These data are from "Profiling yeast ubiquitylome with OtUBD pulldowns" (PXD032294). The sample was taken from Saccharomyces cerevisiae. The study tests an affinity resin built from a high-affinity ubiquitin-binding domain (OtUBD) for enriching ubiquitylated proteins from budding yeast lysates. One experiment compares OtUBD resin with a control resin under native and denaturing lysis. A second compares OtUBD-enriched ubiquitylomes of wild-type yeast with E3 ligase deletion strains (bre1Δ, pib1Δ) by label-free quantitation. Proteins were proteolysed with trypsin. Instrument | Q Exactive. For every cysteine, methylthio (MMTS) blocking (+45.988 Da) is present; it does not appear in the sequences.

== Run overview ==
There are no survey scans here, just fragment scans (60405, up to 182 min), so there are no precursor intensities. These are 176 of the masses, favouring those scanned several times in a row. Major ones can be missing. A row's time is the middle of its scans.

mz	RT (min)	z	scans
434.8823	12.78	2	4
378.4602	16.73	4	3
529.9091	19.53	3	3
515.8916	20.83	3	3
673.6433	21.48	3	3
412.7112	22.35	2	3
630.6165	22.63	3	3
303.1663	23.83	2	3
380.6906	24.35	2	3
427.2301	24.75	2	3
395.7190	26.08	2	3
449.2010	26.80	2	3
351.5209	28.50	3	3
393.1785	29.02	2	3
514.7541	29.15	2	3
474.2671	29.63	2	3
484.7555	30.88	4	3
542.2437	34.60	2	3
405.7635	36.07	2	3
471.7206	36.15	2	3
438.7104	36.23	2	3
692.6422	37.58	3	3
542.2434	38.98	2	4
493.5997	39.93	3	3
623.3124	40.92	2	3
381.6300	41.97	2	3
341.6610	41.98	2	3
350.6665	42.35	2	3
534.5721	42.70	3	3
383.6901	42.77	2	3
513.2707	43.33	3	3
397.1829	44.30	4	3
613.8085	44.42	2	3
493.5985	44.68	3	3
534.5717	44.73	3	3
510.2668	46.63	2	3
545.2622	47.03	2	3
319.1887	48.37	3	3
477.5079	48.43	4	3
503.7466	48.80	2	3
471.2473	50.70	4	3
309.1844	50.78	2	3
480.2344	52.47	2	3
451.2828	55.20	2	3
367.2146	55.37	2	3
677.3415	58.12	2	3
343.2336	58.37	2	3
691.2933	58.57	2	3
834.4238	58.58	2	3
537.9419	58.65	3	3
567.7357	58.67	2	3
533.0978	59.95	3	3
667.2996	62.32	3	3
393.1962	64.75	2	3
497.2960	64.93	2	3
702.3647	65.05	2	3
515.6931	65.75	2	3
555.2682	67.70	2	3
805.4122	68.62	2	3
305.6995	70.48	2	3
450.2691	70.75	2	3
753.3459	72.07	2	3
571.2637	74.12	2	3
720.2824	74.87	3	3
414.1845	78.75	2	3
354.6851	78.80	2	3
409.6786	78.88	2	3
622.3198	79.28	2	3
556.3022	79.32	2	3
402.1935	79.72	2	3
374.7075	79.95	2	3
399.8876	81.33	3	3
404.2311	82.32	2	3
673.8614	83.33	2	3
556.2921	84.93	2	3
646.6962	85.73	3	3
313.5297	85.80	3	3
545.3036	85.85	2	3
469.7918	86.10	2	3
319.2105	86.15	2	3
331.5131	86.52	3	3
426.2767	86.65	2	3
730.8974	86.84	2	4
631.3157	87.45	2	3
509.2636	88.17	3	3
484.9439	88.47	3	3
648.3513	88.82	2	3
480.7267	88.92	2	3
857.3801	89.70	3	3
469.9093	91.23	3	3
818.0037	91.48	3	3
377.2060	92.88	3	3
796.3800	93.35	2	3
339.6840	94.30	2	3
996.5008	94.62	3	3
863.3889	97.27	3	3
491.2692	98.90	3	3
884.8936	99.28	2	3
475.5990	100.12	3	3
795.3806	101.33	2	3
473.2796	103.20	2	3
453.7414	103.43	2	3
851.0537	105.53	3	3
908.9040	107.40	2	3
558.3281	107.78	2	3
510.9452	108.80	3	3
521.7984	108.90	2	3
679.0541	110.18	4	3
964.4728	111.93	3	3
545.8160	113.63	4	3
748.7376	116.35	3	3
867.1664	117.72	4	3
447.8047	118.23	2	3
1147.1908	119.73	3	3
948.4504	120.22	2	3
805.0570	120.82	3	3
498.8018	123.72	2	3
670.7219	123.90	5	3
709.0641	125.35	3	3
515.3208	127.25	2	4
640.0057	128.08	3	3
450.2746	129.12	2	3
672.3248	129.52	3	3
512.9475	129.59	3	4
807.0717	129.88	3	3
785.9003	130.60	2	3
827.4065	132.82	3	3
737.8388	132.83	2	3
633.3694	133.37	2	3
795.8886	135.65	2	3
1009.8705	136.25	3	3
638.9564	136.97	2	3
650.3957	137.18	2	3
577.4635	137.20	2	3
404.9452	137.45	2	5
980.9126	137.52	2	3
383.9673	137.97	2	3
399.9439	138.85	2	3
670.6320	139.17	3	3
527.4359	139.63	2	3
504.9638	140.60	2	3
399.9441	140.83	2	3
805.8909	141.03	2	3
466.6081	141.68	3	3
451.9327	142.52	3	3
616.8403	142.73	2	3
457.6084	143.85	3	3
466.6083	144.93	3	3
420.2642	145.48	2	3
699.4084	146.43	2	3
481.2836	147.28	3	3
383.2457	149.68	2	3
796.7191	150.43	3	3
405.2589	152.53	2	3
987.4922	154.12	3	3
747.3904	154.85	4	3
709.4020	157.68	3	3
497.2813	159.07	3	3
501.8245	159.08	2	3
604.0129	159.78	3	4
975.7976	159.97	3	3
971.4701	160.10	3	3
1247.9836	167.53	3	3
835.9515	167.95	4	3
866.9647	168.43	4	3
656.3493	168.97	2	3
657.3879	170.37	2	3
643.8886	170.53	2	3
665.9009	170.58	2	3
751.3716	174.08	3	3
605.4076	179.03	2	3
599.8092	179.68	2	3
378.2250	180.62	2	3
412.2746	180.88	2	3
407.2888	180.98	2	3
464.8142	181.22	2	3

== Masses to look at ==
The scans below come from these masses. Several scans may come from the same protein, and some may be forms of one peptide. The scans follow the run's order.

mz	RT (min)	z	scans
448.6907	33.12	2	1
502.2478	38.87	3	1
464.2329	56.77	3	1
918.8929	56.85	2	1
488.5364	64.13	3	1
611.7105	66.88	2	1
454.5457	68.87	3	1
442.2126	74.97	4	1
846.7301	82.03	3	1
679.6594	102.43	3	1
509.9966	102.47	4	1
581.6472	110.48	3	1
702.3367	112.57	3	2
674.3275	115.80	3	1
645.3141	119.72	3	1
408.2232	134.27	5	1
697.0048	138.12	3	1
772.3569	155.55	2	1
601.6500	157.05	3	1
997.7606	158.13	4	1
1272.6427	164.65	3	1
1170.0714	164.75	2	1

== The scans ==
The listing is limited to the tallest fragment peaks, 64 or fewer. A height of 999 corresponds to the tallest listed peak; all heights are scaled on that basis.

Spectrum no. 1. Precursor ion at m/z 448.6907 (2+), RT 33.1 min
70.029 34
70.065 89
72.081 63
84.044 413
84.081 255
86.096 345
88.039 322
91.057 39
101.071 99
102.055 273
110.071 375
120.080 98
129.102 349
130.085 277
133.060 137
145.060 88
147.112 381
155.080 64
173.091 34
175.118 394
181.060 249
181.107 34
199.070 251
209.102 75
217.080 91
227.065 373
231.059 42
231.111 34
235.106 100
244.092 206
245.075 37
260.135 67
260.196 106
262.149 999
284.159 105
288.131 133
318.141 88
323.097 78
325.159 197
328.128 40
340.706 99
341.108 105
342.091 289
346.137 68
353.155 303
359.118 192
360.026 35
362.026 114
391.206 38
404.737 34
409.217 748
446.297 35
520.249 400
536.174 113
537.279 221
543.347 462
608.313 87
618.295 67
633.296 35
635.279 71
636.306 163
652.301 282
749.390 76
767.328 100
Marked peaks: 84.04 [Imm-E-H2O] | 88.04 [Imm-D] | 101.07 [Imm-Q] | 102.06 [a1] | 120.08 [Imm-F] | 175.12 [y1] | 217.08 [a2] | 227.07 [b2-H2O] | 245.08 [b2] | 260.14 [y4-H2O(2+)] | 262.15 [y2] | 318.14 [y5-NH3(2+)] | 342.09 [b3-H2O] | 359.12 [internal DDQ] | 391.21 [y3-H2O] | 409.22 [y3] | 520.25 [y4-NH3] | 537.28 [y4] | 635.28 [y5-NH3] | 652.30 [y5] | 767.33 [y6]
Proposed peptide: EDDQFSR (confident, 99%)
Probable second peptide in the scan: SGAHPSVLK (2+, m/z 448.25): 145.06 [b2] | 147.11 [y1] | 260.20 [y2] | 353.16 [b4] | 446.30 [y4] | 543.35 [y5] | 636.31 [b7] | 749.39 [b8]

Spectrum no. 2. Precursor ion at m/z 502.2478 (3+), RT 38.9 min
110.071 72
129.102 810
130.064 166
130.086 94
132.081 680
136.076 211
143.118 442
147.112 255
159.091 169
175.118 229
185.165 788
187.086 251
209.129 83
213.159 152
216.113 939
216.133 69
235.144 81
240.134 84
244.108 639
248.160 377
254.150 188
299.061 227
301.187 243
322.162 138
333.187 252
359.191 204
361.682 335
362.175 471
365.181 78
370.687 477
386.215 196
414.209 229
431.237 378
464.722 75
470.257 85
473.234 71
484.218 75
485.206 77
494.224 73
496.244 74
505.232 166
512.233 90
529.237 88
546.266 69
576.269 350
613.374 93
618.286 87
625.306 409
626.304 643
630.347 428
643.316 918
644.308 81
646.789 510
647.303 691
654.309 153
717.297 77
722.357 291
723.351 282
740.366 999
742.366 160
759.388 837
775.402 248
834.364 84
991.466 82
Marked peaks: 175.12 [y1] | 185.17 [a2] | 213.16 [b2] | 333.19 [y3] | 496.24 [y10(2+)] | 505.23 [y5] | 576.27 [y6] | 618.29 [y12(2+)] | 646.79 [y13(2+)] | 647.30 [y7] | 775.40 [y8] | 991.47 [y10]
Proposed peptide: LVGDESEKAAGDASR (confident, 99%)

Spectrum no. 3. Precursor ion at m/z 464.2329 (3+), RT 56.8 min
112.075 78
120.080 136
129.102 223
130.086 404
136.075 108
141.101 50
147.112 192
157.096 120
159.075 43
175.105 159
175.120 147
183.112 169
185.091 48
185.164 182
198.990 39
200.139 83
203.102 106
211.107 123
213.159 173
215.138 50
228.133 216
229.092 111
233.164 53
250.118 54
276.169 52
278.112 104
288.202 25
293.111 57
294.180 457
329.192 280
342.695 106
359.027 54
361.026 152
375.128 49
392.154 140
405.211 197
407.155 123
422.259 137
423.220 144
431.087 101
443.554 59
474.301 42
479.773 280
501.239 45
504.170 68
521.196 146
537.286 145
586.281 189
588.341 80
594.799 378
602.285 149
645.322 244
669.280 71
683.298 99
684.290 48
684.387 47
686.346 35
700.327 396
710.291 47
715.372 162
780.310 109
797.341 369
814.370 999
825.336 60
Marked peaks: 175.11 [a2] | 175.12 [y1] | 185.09 [b2-H2O] | 203.10 [b2] | 288.20 [y2] | 422.26 [y7(2+)] | 474.30 [y4] | 479.77 [y8(2+)] | 537.29 [y9(2+)] | 586.28 [y10-NH3(2+)] | 588.34 [y5] | 594.80 [y10(2+)] | 645.32 [y11(2+)]
Proposed peptide: TTDDDRVNSVLR (probable, 90%)

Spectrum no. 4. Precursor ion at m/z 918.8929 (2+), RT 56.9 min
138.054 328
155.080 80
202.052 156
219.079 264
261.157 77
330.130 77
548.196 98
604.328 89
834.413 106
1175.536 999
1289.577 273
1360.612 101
Marked peaks: 155.08 [b2-CH4SO] | 219.08 [b2] | 261.16 [y2] | 330.13 [internal EEA] | 548.20 [b5] | 604.33 [y5] | 834.41 [y7] | 1175.54 [y10] | 1289.58 [y11] | 1360.61 [y12]
Proposed peptide: AM(+15.99)EEANPEDTEETLNK (probable, 90%)

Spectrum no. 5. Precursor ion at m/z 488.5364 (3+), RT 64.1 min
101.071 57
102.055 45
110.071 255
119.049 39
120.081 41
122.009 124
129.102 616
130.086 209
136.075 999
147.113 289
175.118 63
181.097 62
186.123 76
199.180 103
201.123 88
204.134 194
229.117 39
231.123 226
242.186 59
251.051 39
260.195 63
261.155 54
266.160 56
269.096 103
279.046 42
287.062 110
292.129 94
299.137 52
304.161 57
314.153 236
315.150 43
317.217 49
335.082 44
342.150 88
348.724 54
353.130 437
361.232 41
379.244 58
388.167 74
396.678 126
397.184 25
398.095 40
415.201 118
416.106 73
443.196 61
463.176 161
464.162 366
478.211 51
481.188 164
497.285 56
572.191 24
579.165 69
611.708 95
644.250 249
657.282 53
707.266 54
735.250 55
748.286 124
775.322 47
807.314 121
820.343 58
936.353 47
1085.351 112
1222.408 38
Marked peaks: 101.07 [Imm-Q] | 102.06 [Imm-E] | 110.07 [Imm-H] | 129.10 [y1-H2O] | 130.09 [y1-NH3] | 136.08 [Imm-Y] | 147.11 [y1] | 186.12 [y2-H2O] | 204.13 [y2] | 242.19 [b2] | 251.05 [internal CE-CO] | 266.16 [internal KH] | 279.05 [internal CE] | 287.06 [internal HC] | 292.13 [internal YQ] | 335.08 [internal QCG] | 353.13 [y3] | 361.23 [b3-H2O] | 379.24 [b3] | 398.10 [internal HCE-H2O] | 416.11 [internal HCE] | 463.18 [y4-H2O] | 464.16 [y4-NH3] | 481.19 [y4] | 579.17 [internal HCEY] | 611.71 [y9(2+)] | 644.25 [y5] | 657.28 [b5] | 807.31 [y6] | 820.34 [b6] | 936.35 [y7] | 1085.35 [y8] | 1222.41 [y9]
Proposed peptide: IKHCEYYQCGK (confident, 99%)

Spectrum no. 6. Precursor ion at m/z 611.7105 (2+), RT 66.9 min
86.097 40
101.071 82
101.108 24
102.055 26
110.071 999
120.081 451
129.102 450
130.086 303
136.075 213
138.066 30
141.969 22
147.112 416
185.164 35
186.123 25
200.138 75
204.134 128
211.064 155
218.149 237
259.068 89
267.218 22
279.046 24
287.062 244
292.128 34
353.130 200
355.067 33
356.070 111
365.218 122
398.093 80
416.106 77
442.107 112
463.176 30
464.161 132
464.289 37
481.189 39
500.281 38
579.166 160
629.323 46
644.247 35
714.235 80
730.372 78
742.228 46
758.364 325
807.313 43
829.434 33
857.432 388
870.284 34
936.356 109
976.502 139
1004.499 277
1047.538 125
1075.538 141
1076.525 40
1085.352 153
Compared with scan 5, the neutral mass is about 241.18 Da lighter. Shared peaks include that scan's y1, y2, y3, y4, y5, y6, y7 and y8. Shifted by that mass: scan 5's b5 to 416.11 (b3 here), b6 to 579.17 (b4 here).
Marked peaks: 101.07 [Imm-Q] | 101.11 [Imm-K] | 102.06 [Imm-E] | 110.07 [Imm-H] | 129.10 [y1-H2O] | 130.09 [y1-NH3] | 136.08 [Imm-Y] | 147.11 [y1] | 186.12 [y2-H2O] | 204.13 [y2] | 259.07 [a2] | 279.05 [internal CE] | 287.06 [b2] | 292.13 [internal YQ] | 353.13 [y3] | 398.09 [b3-H2O] | 416.11 [b3] | 442.11 [internal CEY] | 463.18 [y4-H2O] | 464.16 [y4-NH3] | 481.19 [y4] | 579.17 [b4] | 644.25 [y5] | 714.24 [a5] | 742.23 [b5] | 807.31 [y6] | 870.28 [b6] | 936.36 [y7] | 1085.35 [y8]
Proposed peptide: HCEYYQCGK (confident, 99%)
Probable second peptide in the scan: RLTEEEVFAK (2+, m/z 611.33): 218.15 [y2] | 365.22 [y3] | 464.29 [y4] | 500.28 [b4] | 629.32 [b5] | 758.36 [b6] | 857.43 [b7] | 1004.50 [b8] | 1075.54 [b9]

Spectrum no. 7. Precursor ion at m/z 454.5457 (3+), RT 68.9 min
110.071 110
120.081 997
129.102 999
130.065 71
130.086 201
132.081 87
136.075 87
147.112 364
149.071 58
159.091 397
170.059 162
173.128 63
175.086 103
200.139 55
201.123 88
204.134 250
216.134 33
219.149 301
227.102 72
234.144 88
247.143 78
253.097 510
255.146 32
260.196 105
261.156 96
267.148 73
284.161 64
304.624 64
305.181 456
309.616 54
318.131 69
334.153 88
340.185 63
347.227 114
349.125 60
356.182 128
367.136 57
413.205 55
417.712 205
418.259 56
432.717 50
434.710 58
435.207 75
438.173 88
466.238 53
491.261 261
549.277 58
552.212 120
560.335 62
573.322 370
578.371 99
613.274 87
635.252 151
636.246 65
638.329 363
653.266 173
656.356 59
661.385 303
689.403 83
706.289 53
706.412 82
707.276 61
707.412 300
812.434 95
Marked peaks: 110.07 [Imm-H] | 120.08 [Imm-F] | 129.10 [y1-H2O] | 130.09 [y1-NH3] | 147.11 [y1] | 159.09 [Imm-W] | 204.13 [y2] | 305.18 [y3] | 318.13 [b6-H2O(2+)] | 334.15 [internal FW] | 349.13 [b3-H2O] | 367.14 [b3] | 438.17 [b4] | 491.26 [y4] | 552.21 [b5] | 635.25 [b6-H2O] | 638.33 [y5] | 653.27 [b6] | 706.29 [b7-H2O] | 707.28 [b7-NH3]
Proposed peptide: NDHANTAFWTGK (confident, 99%)

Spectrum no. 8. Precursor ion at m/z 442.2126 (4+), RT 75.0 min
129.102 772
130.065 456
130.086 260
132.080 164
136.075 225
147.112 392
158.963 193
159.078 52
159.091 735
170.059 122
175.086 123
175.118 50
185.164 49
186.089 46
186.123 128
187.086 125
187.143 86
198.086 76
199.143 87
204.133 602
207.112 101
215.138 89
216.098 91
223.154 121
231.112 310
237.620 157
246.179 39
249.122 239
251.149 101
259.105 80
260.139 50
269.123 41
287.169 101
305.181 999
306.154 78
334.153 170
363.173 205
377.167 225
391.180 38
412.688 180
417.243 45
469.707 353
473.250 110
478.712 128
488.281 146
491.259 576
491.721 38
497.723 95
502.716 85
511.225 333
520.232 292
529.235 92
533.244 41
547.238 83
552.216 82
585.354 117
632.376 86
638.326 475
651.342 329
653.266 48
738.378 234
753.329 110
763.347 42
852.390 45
Relative to scan 7, this peptide measures about 404.21 Da heavier. Shared peaks include that scan's y1, y2, y3, y4 and y5.
Marked peaks: 129.10 [y1-H2O] | 130.09 [y1-NH3] | 147.11 [y1] | 159.08 [internal TG] | 159.09 [Imm-W] | 186.12 [y2-H2O] | 198.09 [internal NT-H2O] | 204.13 [y2] | 216.10 [internal NT] | 237.62 [y4-NH3(2+)] | 249.12 [a2] | 259.11 [b2-H2O] | 287.17 [y3-H2O] | 305.18 [y3] | 334.15 [internal FW] | 377.17 [b6-H2O(2+)] | 412.69 [b7-H2O(2+)] | 469.71 [b8-H2O(2+)] | 473.25 [y4-H2O] | 478.71 [b8(2+)] | 491.26 [y4] | 520.23 [b9-H2O(2+)] | 529.24 [b9(2+)] | 638.33 [y5] | 753.33 [b6-H2O]
Proposed peptide: EFKNDHANTAFWTGK (confident, 99%)

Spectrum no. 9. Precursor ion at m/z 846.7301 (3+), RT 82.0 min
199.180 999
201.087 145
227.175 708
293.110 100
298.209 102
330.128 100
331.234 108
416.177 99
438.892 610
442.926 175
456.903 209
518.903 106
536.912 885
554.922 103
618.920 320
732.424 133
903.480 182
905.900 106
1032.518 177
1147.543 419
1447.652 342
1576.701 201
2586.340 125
Marked peaks: 199.18 [a2] | 201.09 [internal AE] | 227.18 [b2] | 293.11 [internal YE] | 298.21 [b3] | 330.13 [internal AEE] | 331.23 [y3] | 903.48 [y8] | 905.90 [y16(2+)] | 1032.52 [y9] | 1147.54 [y10] | 1447.65 [y13] | 1576.70 [y14]
Proposed peptide: ILAEETAAYEGNEN(+0.98)EAEKEDALK (probable, 85%); alternatively anything else (unlikely, 15%)

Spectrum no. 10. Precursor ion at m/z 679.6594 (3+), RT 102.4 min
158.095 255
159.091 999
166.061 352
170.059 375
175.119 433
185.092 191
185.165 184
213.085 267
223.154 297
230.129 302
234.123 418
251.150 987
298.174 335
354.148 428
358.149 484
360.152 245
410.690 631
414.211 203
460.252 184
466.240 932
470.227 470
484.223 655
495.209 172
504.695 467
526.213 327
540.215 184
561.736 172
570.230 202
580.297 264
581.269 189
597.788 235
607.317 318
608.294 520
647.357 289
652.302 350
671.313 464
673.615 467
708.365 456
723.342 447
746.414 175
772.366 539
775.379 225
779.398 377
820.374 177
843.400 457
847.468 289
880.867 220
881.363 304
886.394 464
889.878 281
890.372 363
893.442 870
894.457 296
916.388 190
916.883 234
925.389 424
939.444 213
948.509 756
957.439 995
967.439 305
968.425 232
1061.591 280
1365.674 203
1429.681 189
Marked peaks: 158.10 [y1-NH3] | 175.12 [y1] | 223.15 [a2] | 251.15 [b2] | 358.15 [internal HYG] | 360.15 [internal PDF] | 410.69 [b7(2+)] | 414.21 [b3] | 460.25 [y4-CH4SO] | 470.23 [y8-H2O(2+)] | 484.22 [b8(2+)] | 495.21 [internal HYGH] | 580.30 [a5] | 597.79 [b10(2+)] | 607.32 [y5-CH4SO] | 608.29 [b5] | 671.31 [y5] | 708.37 [y6-CH4SO] | 772.37 [y6] | 779.40 [y7-CH4SO] | 820.37 [b7] | 843.40 [y7] | 893.44 [y8-CH4SO] | 939.44 [y8-H2O] | 957.44 [y8] | 967.44 [b8] | 1365.67 [y12-CH4SO] | 1429.68 [y12]
Proposed peptide: LHYGHPDFINATFM(+15.99)TTR (confident, 99%)

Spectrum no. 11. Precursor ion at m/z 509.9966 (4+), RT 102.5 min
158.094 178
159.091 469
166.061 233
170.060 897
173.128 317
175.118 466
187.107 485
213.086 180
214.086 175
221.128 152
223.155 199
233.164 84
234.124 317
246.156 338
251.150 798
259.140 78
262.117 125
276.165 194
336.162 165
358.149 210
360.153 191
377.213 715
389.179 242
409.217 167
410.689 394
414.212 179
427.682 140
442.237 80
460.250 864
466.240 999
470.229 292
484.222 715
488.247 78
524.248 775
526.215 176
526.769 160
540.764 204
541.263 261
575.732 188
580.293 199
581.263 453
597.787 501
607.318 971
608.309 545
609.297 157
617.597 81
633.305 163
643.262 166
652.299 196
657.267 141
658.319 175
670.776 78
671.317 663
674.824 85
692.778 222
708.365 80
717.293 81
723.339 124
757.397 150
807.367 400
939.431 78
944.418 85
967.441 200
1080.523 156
The same neutral mass as scan 10, at another charge and at about the same time. The peaks in common include scan 10's b2, b3, b7(2+), b8, b8(2+), b10(2+), y1 and y5.
Marked peaks: 158.09 [y1-NH3] | 175.12 [y1] | 223.16 [a2] | 251.15 [b2] | 259.14 [y2-NH3] | 276.17 [y2] | 336.16 [y5(2+)] | 358.15 [internal HYG] | 360.15 [internal PDF] | 377.21 [y3] | 410.69 [b7(2+)] | 414.21 [b3] | 460.25 [y4-CH4SO] | 484.22 [b8(2+)] | 524.25 [y4] | 540.76 [b9(2+)] | 541.26 [b9(2+) 13C] | 597.79 [b10(2+)] | 607.32 [y5-CH4SO] | 609.30 [y10(2+)] | 633.31 [b11(2+)] | 658.32 [internal PDFINA] | 671.32 [y5] | 674.82 [b12-H2O(2+)] | 708.37 [y6-CH4SO] | 939.43 [y8-H2O] | 967.44 [b8] | 1080.52 [b9]
Proposed peptide: LHYGHPDFINATFM(+15.99)TTR (confident, 99%)

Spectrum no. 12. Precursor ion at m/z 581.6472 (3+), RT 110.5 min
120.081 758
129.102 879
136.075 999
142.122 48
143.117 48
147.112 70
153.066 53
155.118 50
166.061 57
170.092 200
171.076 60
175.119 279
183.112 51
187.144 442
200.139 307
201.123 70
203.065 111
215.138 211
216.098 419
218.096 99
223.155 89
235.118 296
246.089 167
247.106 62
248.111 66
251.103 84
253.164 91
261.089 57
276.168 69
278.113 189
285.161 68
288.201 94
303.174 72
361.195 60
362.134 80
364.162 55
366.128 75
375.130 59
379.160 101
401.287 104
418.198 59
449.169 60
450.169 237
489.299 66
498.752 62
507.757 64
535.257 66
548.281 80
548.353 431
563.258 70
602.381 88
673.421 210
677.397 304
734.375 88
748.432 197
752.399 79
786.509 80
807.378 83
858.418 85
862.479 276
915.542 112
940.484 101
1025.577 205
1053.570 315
Marked peaks: 120.08 [Imm-F] | 175.12 [y1] | 276.17 [b2] | 288.20 [y2] | 364.16 [internal PHE] | 401.29 [y3] | 548.35 [y4] | 677.40 [y5] | 734.38 [y12(2+)] | 748.43 [y6] | 752.40 [b6] | 862.48 [y7]
Proposed peptide: FKPHELENAEFLLR (confident, 99%)

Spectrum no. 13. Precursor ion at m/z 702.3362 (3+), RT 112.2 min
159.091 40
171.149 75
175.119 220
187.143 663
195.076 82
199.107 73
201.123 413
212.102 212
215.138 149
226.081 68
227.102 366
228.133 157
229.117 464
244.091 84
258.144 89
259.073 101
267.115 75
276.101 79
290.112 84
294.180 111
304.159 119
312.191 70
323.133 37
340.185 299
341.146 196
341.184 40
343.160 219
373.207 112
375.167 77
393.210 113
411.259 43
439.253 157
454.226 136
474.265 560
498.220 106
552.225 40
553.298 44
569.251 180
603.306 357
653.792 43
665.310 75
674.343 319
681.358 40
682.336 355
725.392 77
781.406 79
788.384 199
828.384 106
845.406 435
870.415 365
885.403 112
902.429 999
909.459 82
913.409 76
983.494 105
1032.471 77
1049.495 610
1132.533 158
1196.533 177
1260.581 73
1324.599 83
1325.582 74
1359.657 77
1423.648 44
Marked peaks: 175.12 [y1] | 199.11 [internal PE-CO] | 201.12 [a2] | 212.10 [internal NP] | 226.08 [internal EN-H2O] | 227.10 [internal PE] | 228.13 [internal VQ] | 229.12 [b2] | 244.09 [internal EN] | 276.10 [internal QM(+15.99)] | 304.16 [y2] | 323.13 [internal ENP-H2O] | 340.19 [internal PEI] | 341.15 [internal ENP] | 343.16 [b3] | 375.17 [internal VQM(+15.99)] | 439.25 [internal PEIV] | 454.23 [internal NPEI] | 474.27 [y4] | 552.23 [b5-NH3] | 569.25 [b5] | 603.31 [y5] | 653.79 [y12-H2O(2+)] | 665.31 [b6-NH3] | 674.34 [y6] | 682.34 [b6] | 781.41 [b7] | 788.38 [y7] | 828.38 [y8-NH3] | 845.41 [y8] | 885.40 [y9-NH3] | 902.43 [y9] | 909.46 [b8] | 1032.47 [y10-NH3] | 1049.50 [y10] | 1132.53 [y11-CH4SO] | 1196.53 [y11] | 1260.58 [b11] | 1324.60 [y12] | 1359.66 [y13-CH4SO] | 1423.65 [y13]
Proposed peptide: VENPEIVQM(+15.99)FGGNAEGLER (confident, 99%)

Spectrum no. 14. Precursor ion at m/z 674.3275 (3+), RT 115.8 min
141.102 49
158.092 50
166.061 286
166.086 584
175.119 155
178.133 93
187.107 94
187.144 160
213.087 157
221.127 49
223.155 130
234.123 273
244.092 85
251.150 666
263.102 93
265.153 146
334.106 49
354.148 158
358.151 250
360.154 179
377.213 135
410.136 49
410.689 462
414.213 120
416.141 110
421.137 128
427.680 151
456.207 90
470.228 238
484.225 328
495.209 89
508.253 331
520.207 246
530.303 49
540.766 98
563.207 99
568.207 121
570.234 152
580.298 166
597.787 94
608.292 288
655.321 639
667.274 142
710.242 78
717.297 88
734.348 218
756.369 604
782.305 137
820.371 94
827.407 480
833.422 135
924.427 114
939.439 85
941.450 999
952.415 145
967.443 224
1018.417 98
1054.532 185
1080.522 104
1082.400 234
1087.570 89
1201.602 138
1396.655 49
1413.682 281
Compared with scan 10, the neutral mass is about 16.00 Da lighter. The peaks in common include that scan's b3, b5, b7, b7(2+), b8, b8(2+), b10(2+) and y1. Moved by the same mass: that scan's y5 to 655.32, y6 to 756.37, y7 to 827.41, y8 to 941.45, y12 to 1413.68.
Marked peaks: 158.09 [y1-NH3] | 175.12 [y1] | 213.09 [internal PD] | 223.16 [a2] | 251.15 [b2] | 263.10 [internal DF] | 358.15 [internal HYG] | 360.15 [internal PDF] | 377.21 [y3] | 410.69 [b7(2+)] | 414.21 [b3] | 484.23 [b8(2+)] | 495.21 [internal HYGH] | 508.25 [y4] | 540.77 [b9(2+)] | 580.30 [a5] | 597.79 [b10(2+)] | 608.29 [b5] | 655.32 [y5] | 756.37 [y6] | 820.37 [b7] | 827.41 [y7] | 924.43 [y8-NH3] | 939.44 [a8] | 941.45 [y8] | 967.44 [b8] | 1054.53 [y9] | 1080.52 [b9] | 1201.60 [y10] | 1396.66 [y12-NH3] | 1413.68 [y12]
Proposed peptide: LHYGHPDFINATFMTTR (confident, 99%)

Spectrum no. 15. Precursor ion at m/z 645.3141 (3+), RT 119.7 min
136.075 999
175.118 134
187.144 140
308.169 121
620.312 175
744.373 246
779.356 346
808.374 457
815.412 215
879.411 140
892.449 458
Marked peaks: 136.08 [Imm-Y] | 175.12 [y1] | 308.17 [b3] | 620.31 [y5] | 744.37 [y7-CH4SO] | 779.36 [b7] | 808.37 [y7] | 815.41 [y8-CH4SO] | 879.41 [y8] | 892.45 [b8]
Proposed peptide: GLHLNEDIYAGMNAM(+15.99)LR (likely, 80%); alternatively GLHLNEDIYAGM(+15.99)NAMLR (unlikely, 5%)
Localization is not certain.

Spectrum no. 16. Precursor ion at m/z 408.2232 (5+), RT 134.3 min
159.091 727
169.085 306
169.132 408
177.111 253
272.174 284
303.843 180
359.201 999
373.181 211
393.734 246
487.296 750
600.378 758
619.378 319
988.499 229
Marked peaks: 159.09 [Imm-W] | 359.20 [y3] | 393.73 [y6(2+)] | 487.30 [y4] | 600.38 [y5]
Proposed peptide: IDKFHSIM(+15.99)LFWLKPSR picked at isotope +3 (probable, 85%); alternatively anything else (unlikely, 15%)

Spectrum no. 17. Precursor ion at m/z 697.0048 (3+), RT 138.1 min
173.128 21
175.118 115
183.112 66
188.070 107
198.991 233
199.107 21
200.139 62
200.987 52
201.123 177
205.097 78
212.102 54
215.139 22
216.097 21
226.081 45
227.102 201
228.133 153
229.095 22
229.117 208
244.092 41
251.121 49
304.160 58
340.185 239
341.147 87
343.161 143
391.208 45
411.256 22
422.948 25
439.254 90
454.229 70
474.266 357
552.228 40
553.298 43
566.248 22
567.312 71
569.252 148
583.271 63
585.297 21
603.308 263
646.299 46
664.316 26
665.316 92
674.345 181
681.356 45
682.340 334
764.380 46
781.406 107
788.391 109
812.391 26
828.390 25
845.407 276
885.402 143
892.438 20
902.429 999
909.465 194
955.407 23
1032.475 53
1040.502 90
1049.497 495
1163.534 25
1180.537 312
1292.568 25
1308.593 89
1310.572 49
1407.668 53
Against scan 13, the neutral mass is about 15.99 Da lighter. Shared peaks include that scan's y2, y4, y5, y6, y7, y8, y9 and y10. Moved by the same mass: scan 13's y11 to 1180.54, y12 to 1308.59, y13 to 1407.67.
Marked peaks: 175.12 [y1] | 199.11 [internal PE-CO] | 200.14 [internal VQ-CO] | 201.12 [a2] | 205.10 [internal FG] | 212.10 [internal NP] | 216.10 [internal EN-CO] | 226.08 [internal EN-H2O] | 227.10 [internal PE] | 228.13 [internal VQ] | 229.12 [b2] | 244.09 [internal EN] | 304.16 [y2] | 340.19 [internal PEI] | 341.15 [internal ENP] | 343.16 [b3] | 439.25 [internal PEIV] | 454.23 [internal NPEI] | 474.27 [y4] | 552.23 [b5-NH3] | 567.31 [internal PEIVQ] | 569.25 [b5] | 585.30 [y5-H2O] | 603.31 [y5] | 665.32 [b6-NH3] | 674.35 [y6] | 682.34 [b6] | 764.38 [b7-NH3] | 781.41 [b7] | 788.39 [y7] | 845.41 [y8] | 885.40 [y9-NH3] | 892.44 [b8-NH3] | 902.43 [y9] | 909.47 [b8] | 1032.48 [y10-NH3] | 1040.50 [b9] | 1049.50 [y10] | 1180.54 [y11] | 1308.59 [y12] | 1407.67 [y13]
Proposed peptide: VENPEIVQMFGGNAEGLER (confident, 99%)

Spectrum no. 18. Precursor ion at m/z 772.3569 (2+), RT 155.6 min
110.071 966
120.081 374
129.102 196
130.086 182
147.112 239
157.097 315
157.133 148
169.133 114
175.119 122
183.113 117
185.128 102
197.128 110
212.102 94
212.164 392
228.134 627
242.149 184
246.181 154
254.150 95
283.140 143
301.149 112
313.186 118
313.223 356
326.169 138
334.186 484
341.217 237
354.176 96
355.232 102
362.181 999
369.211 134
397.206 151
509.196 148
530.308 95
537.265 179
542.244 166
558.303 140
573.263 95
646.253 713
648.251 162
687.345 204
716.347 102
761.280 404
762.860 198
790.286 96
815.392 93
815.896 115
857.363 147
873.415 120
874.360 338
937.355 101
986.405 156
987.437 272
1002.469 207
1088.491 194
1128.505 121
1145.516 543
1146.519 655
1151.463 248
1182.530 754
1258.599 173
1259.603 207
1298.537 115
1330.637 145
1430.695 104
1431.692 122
Marked peaks: 110.07 [Imm-H] | 120.08 [Imm-F] | 129.10 [y1-H2O] | 130.09 [y1-NH3] | 147.11 [y1] | 197.13 [a2] | 246.18 [y2] | 326.17 [internal PVE] | 334.19 [a3] | 362.18 [b3] | 530.31 [a5] | 542.24 [y4] | 558.30 [b5] | 687.35 [b6] | 790.29 [internal PVEWEC] | 857.36 [y6] | 873.42 [b7] | 986.41 [y7] | 1002.47 [b8] | 1151.46 [b9] | 1182.53 [y9] | 1298.54 [b10]
Proposed peptide: (-17.03)-QLHPVEWECFVK (confident, 99%)

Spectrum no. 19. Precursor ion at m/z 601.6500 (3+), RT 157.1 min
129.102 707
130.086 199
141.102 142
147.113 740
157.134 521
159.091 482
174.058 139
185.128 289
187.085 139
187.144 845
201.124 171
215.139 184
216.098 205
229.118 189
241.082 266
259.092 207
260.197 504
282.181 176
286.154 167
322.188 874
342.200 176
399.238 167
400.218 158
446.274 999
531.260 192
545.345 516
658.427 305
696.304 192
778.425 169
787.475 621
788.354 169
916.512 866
Marked peaks: 129.10 [y1-H2O] | 130.09 [y1-NH3] | 147.11 [y1] | 157.13 [a2] | 159.09 [Imm-W] | 185.13 [b2] | 201.12 [internal EV-CO] | 216.10 [internal SQ] | 229.12 [internal EV] | 241.08 [internal EE-H2O] | 259.09 [internal EE] | 260.20 [y2] | 286.15 [internal VW] | 342.20 [internal EIV] | 399.24 [internal IVW] | 400.22 [b4] | 446.27 [y3] | 531.26 [b5] | 545.35 [y4] | 658.43 [y5] | 787.48 [y6] | 788.35 [b7] | 916.51 [y7]
Proposed peptide: LASQMQEVEEIVWLK (confident, 99%)

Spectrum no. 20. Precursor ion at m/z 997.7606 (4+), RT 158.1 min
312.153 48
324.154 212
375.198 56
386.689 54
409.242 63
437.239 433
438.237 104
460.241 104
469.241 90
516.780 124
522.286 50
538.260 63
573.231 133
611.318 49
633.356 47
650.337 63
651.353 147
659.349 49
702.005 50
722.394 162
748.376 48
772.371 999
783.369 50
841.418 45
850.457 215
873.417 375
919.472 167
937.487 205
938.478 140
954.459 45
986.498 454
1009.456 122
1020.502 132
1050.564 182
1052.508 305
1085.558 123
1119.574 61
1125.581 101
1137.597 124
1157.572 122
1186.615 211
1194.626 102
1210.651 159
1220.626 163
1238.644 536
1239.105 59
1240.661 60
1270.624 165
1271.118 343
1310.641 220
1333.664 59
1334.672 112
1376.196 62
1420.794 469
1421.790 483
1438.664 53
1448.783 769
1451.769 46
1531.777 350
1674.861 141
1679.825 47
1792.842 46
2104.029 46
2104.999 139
Marked peaks: 312.15 [internal PVD] | 324.15 [internal PEP] | 375.20 [y3] | 386.69 [y6(2+)] | 409.24 [internal TPIP] | 437.24 [internal PIPE] | 460.24 [b8-H2O(2+)] | 469.24 [b8(2+)] | 516.78 [b9-H2O(2+)] | 522.29 [internal PLPVD] | 538.26 [y4] | 573.23 [internal PVDNM(+15.99)] | 611.32 [b11-NH3(2+)] | 633.36 [b5-H2O] | 651.35 [b5] | 659.35 [b12-H2O(2+)] | 702.01 [y18(3+)] | 722.39 [b6] | 772.37 [y6] | 850.46 [b7] | 873.42 [y7] | 919.47 [b8-H2O] | 937.49 [b8] | 954.46 [y16(2+)] | 986.50 [y8] | 1020.50 [y18-CH4SO(2+)] | 1050.56 [b9] | 1052.51 [y18(2+)] | 1085.56 [y9] | 1119.57 [b10-H2O] | 1125.58 [y20-CH4SO(2+)] | 1137.60 [b10] | 1157.57 [y20(2+)] | 1186.62 [y10] | 1210.65 [a11] | 1220.63 [b11-H2O] | 1238.64 [b11] | 1270.62 [y22(2+)] | 1271.12 [y22(2+) 13C] | 1333.66 [y11] | 1420.79 [a13] | 1421.79 [a13 13C] | 1448.78 [b13] | 1531.78 [y13] | 1674.86 [b15] | 1792.84 [y15] | 2104.03 [y18]
Proposed peptide: RISFFAQSLSTPIPEPLPVDNM(+15.99)PTFTVLTPHYAER (confident, 99%)

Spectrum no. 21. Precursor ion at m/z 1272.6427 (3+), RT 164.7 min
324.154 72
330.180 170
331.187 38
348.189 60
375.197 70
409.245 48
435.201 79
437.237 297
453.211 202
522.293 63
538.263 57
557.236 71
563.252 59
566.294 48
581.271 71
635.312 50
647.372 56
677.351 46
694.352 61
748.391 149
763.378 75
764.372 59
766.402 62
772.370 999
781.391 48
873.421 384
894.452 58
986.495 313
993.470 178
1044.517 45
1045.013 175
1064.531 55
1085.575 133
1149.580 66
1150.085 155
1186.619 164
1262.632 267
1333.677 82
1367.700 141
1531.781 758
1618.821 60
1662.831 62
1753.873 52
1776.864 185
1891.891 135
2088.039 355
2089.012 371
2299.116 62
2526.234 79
Compared with scan 20, this peptide measures about 172.11 Da lighter. Shared peaks include scan 20's y4, y6, y7, y8, y9, y10, y11 and y13.
Marked peaks: 324.15 [internal PEP] | 330.18 [b3-H2O] | 348.19 [b3] | 375.20 [y3] | 409.25 [internal TPIP] | 437.24 [internal PIPE] | 453.21 [internal SFFA] | 522.29 [internal PLPVD] | 538.26 [y4] | 557.24 [internal PVDNM] | 566.29 [b5] | 647.37 [internal PIPEPL] | 694.35 [b6] | 763.38 [b7-H2O] | 764.37 [b7-NH3] | 766.40 [y13(2+)] | 772.37 [y6] | 781.39 [b7] | 873.42 [y7] | 986.50 [y8] | 1044.52 [y18(2+)] | 1064.53 [b10-H2O] | 1085.58 [y9] | 1149.58 [y20(2+)] | 1150.09 [y20(2+) 13C] | 1186.62 [y10] | 1262.63 [y22(2+)] | 1333.68 [y11] | 1367.70 [y24(2+)] | 1531.78 [y13] | 1662.83 [y14] | 1776.86 [y15] | 1891.89 [y16] | 2088.04 [y18]
Proposed peptide: ISFFAQSLSTPIPEPLPVDNMPTFTVLTPHYAER (probable, 90%)

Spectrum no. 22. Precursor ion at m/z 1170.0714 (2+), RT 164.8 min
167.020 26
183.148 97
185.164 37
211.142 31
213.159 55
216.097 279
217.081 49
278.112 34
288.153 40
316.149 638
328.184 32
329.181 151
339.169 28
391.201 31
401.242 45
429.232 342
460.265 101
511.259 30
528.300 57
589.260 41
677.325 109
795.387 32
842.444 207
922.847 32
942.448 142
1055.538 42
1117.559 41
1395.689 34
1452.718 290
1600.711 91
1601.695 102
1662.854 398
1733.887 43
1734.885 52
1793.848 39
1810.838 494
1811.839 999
Marked peaks: 217.08 [b2] | 288.15 [a3] | 316.15 [b3] | 328.18 [internal DVL] | 429.23 [b4] | 460.27 [y3] | 528.30 [b5] | 842.44 [y7] | 1117.56 [y9] | 1600.71 [y13] | 1810.84 [y15] | 1811.84 [y15 13C]
Proposed peptide: TDVLVPIGCYNFQPAVDWVR picked at isotope +1 (probable, 90%)

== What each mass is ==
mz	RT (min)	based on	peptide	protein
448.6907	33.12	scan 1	EDDQFSR	FKS1 (or a close relative)
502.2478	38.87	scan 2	LVGDESEKAAGDASR	FKS1
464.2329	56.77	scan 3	TTDDDRVNSVLR	FKS1
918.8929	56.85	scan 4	AM(+15.99)EEANPEDTEETLNK	FKS1
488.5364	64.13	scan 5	IKHCEYYQCGK	FKS1 (or a close relative)
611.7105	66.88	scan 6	HCEYYQCGK	FKS1 (or a close relative)
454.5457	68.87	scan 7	NDHANTAFWTGK	FKS1 (or a close relative)
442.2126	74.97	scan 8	EFKNDHANTAFWTGK	FKS1 (or a close relative)
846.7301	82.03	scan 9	ILAEETAAYEGNEN(+0.98)EAEKEDALK	FKS1
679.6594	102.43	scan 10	LHYGHPDFINATFM(+15.99)TTR	FKS1 (or a close relative)
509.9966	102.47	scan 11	LHYGHPDFINATFM(+15.99)TTR	FKS1 (or a close relative)
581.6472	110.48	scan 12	FKPHELENAEFLLR	FKS1 (or a close relative)
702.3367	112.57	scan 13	VENPEIVQM(+15.99)FGGNAEGLER	FKS1
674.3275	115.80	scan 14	LHYGHPDFINATFMTTR	FKS1 (or a close relative)
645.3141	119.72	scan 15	GLHLNEDIYAGMNAM(+15.99)LR (site uncertain)	FKS1
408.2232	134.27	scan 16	IDKFHSIM(+15.99)LFWLKPSR picked at isotope +3	FKS1 (or a close relative)
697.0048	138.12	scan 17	VENPEIVQMFGGNAEGLER	FKS1
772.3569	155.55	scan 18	(-17.03)-QLHPVEWECFVK	FKS1
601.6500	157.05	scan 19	LASQMQEVEEIVWLK	SQT1
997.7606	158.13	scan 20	RISFFAQSLSTPIPEPLPVDNM(+15.99)PTFTVLTPHYAER	FKS1 (or a close relative)
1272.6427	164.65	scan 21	ISFFAQSLSTPIPEPLPVDNMPTFTVLTPHYAER	FKS1 (or a close relative)
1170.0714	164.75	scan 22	TDVLVPIGCYNFQPAVDWVR picked at isotope +1	FKS1

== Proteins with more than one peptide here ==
- Scans 1, 2, 3, 4, 5, 6, 7, 8, 9, 10, 11, 12, 13, 14, 15, 16, 17, 18, 20, 21 and 22: 18 peptides of 1,3-beta-glucan synthase component FKS1 (FKS1, P38631). These scans cover residues 260-275, 818-852, 863-869, 878-889, 893-915, 970-988, 1010-1023, 1191-1207, 1216-1232, 1236-1246, 1337-1356, 1540-1554, 1590-1601, 1698-1712 and 1763-1778 of its 1876 residues. 10 of the peptides could also come from a close relative.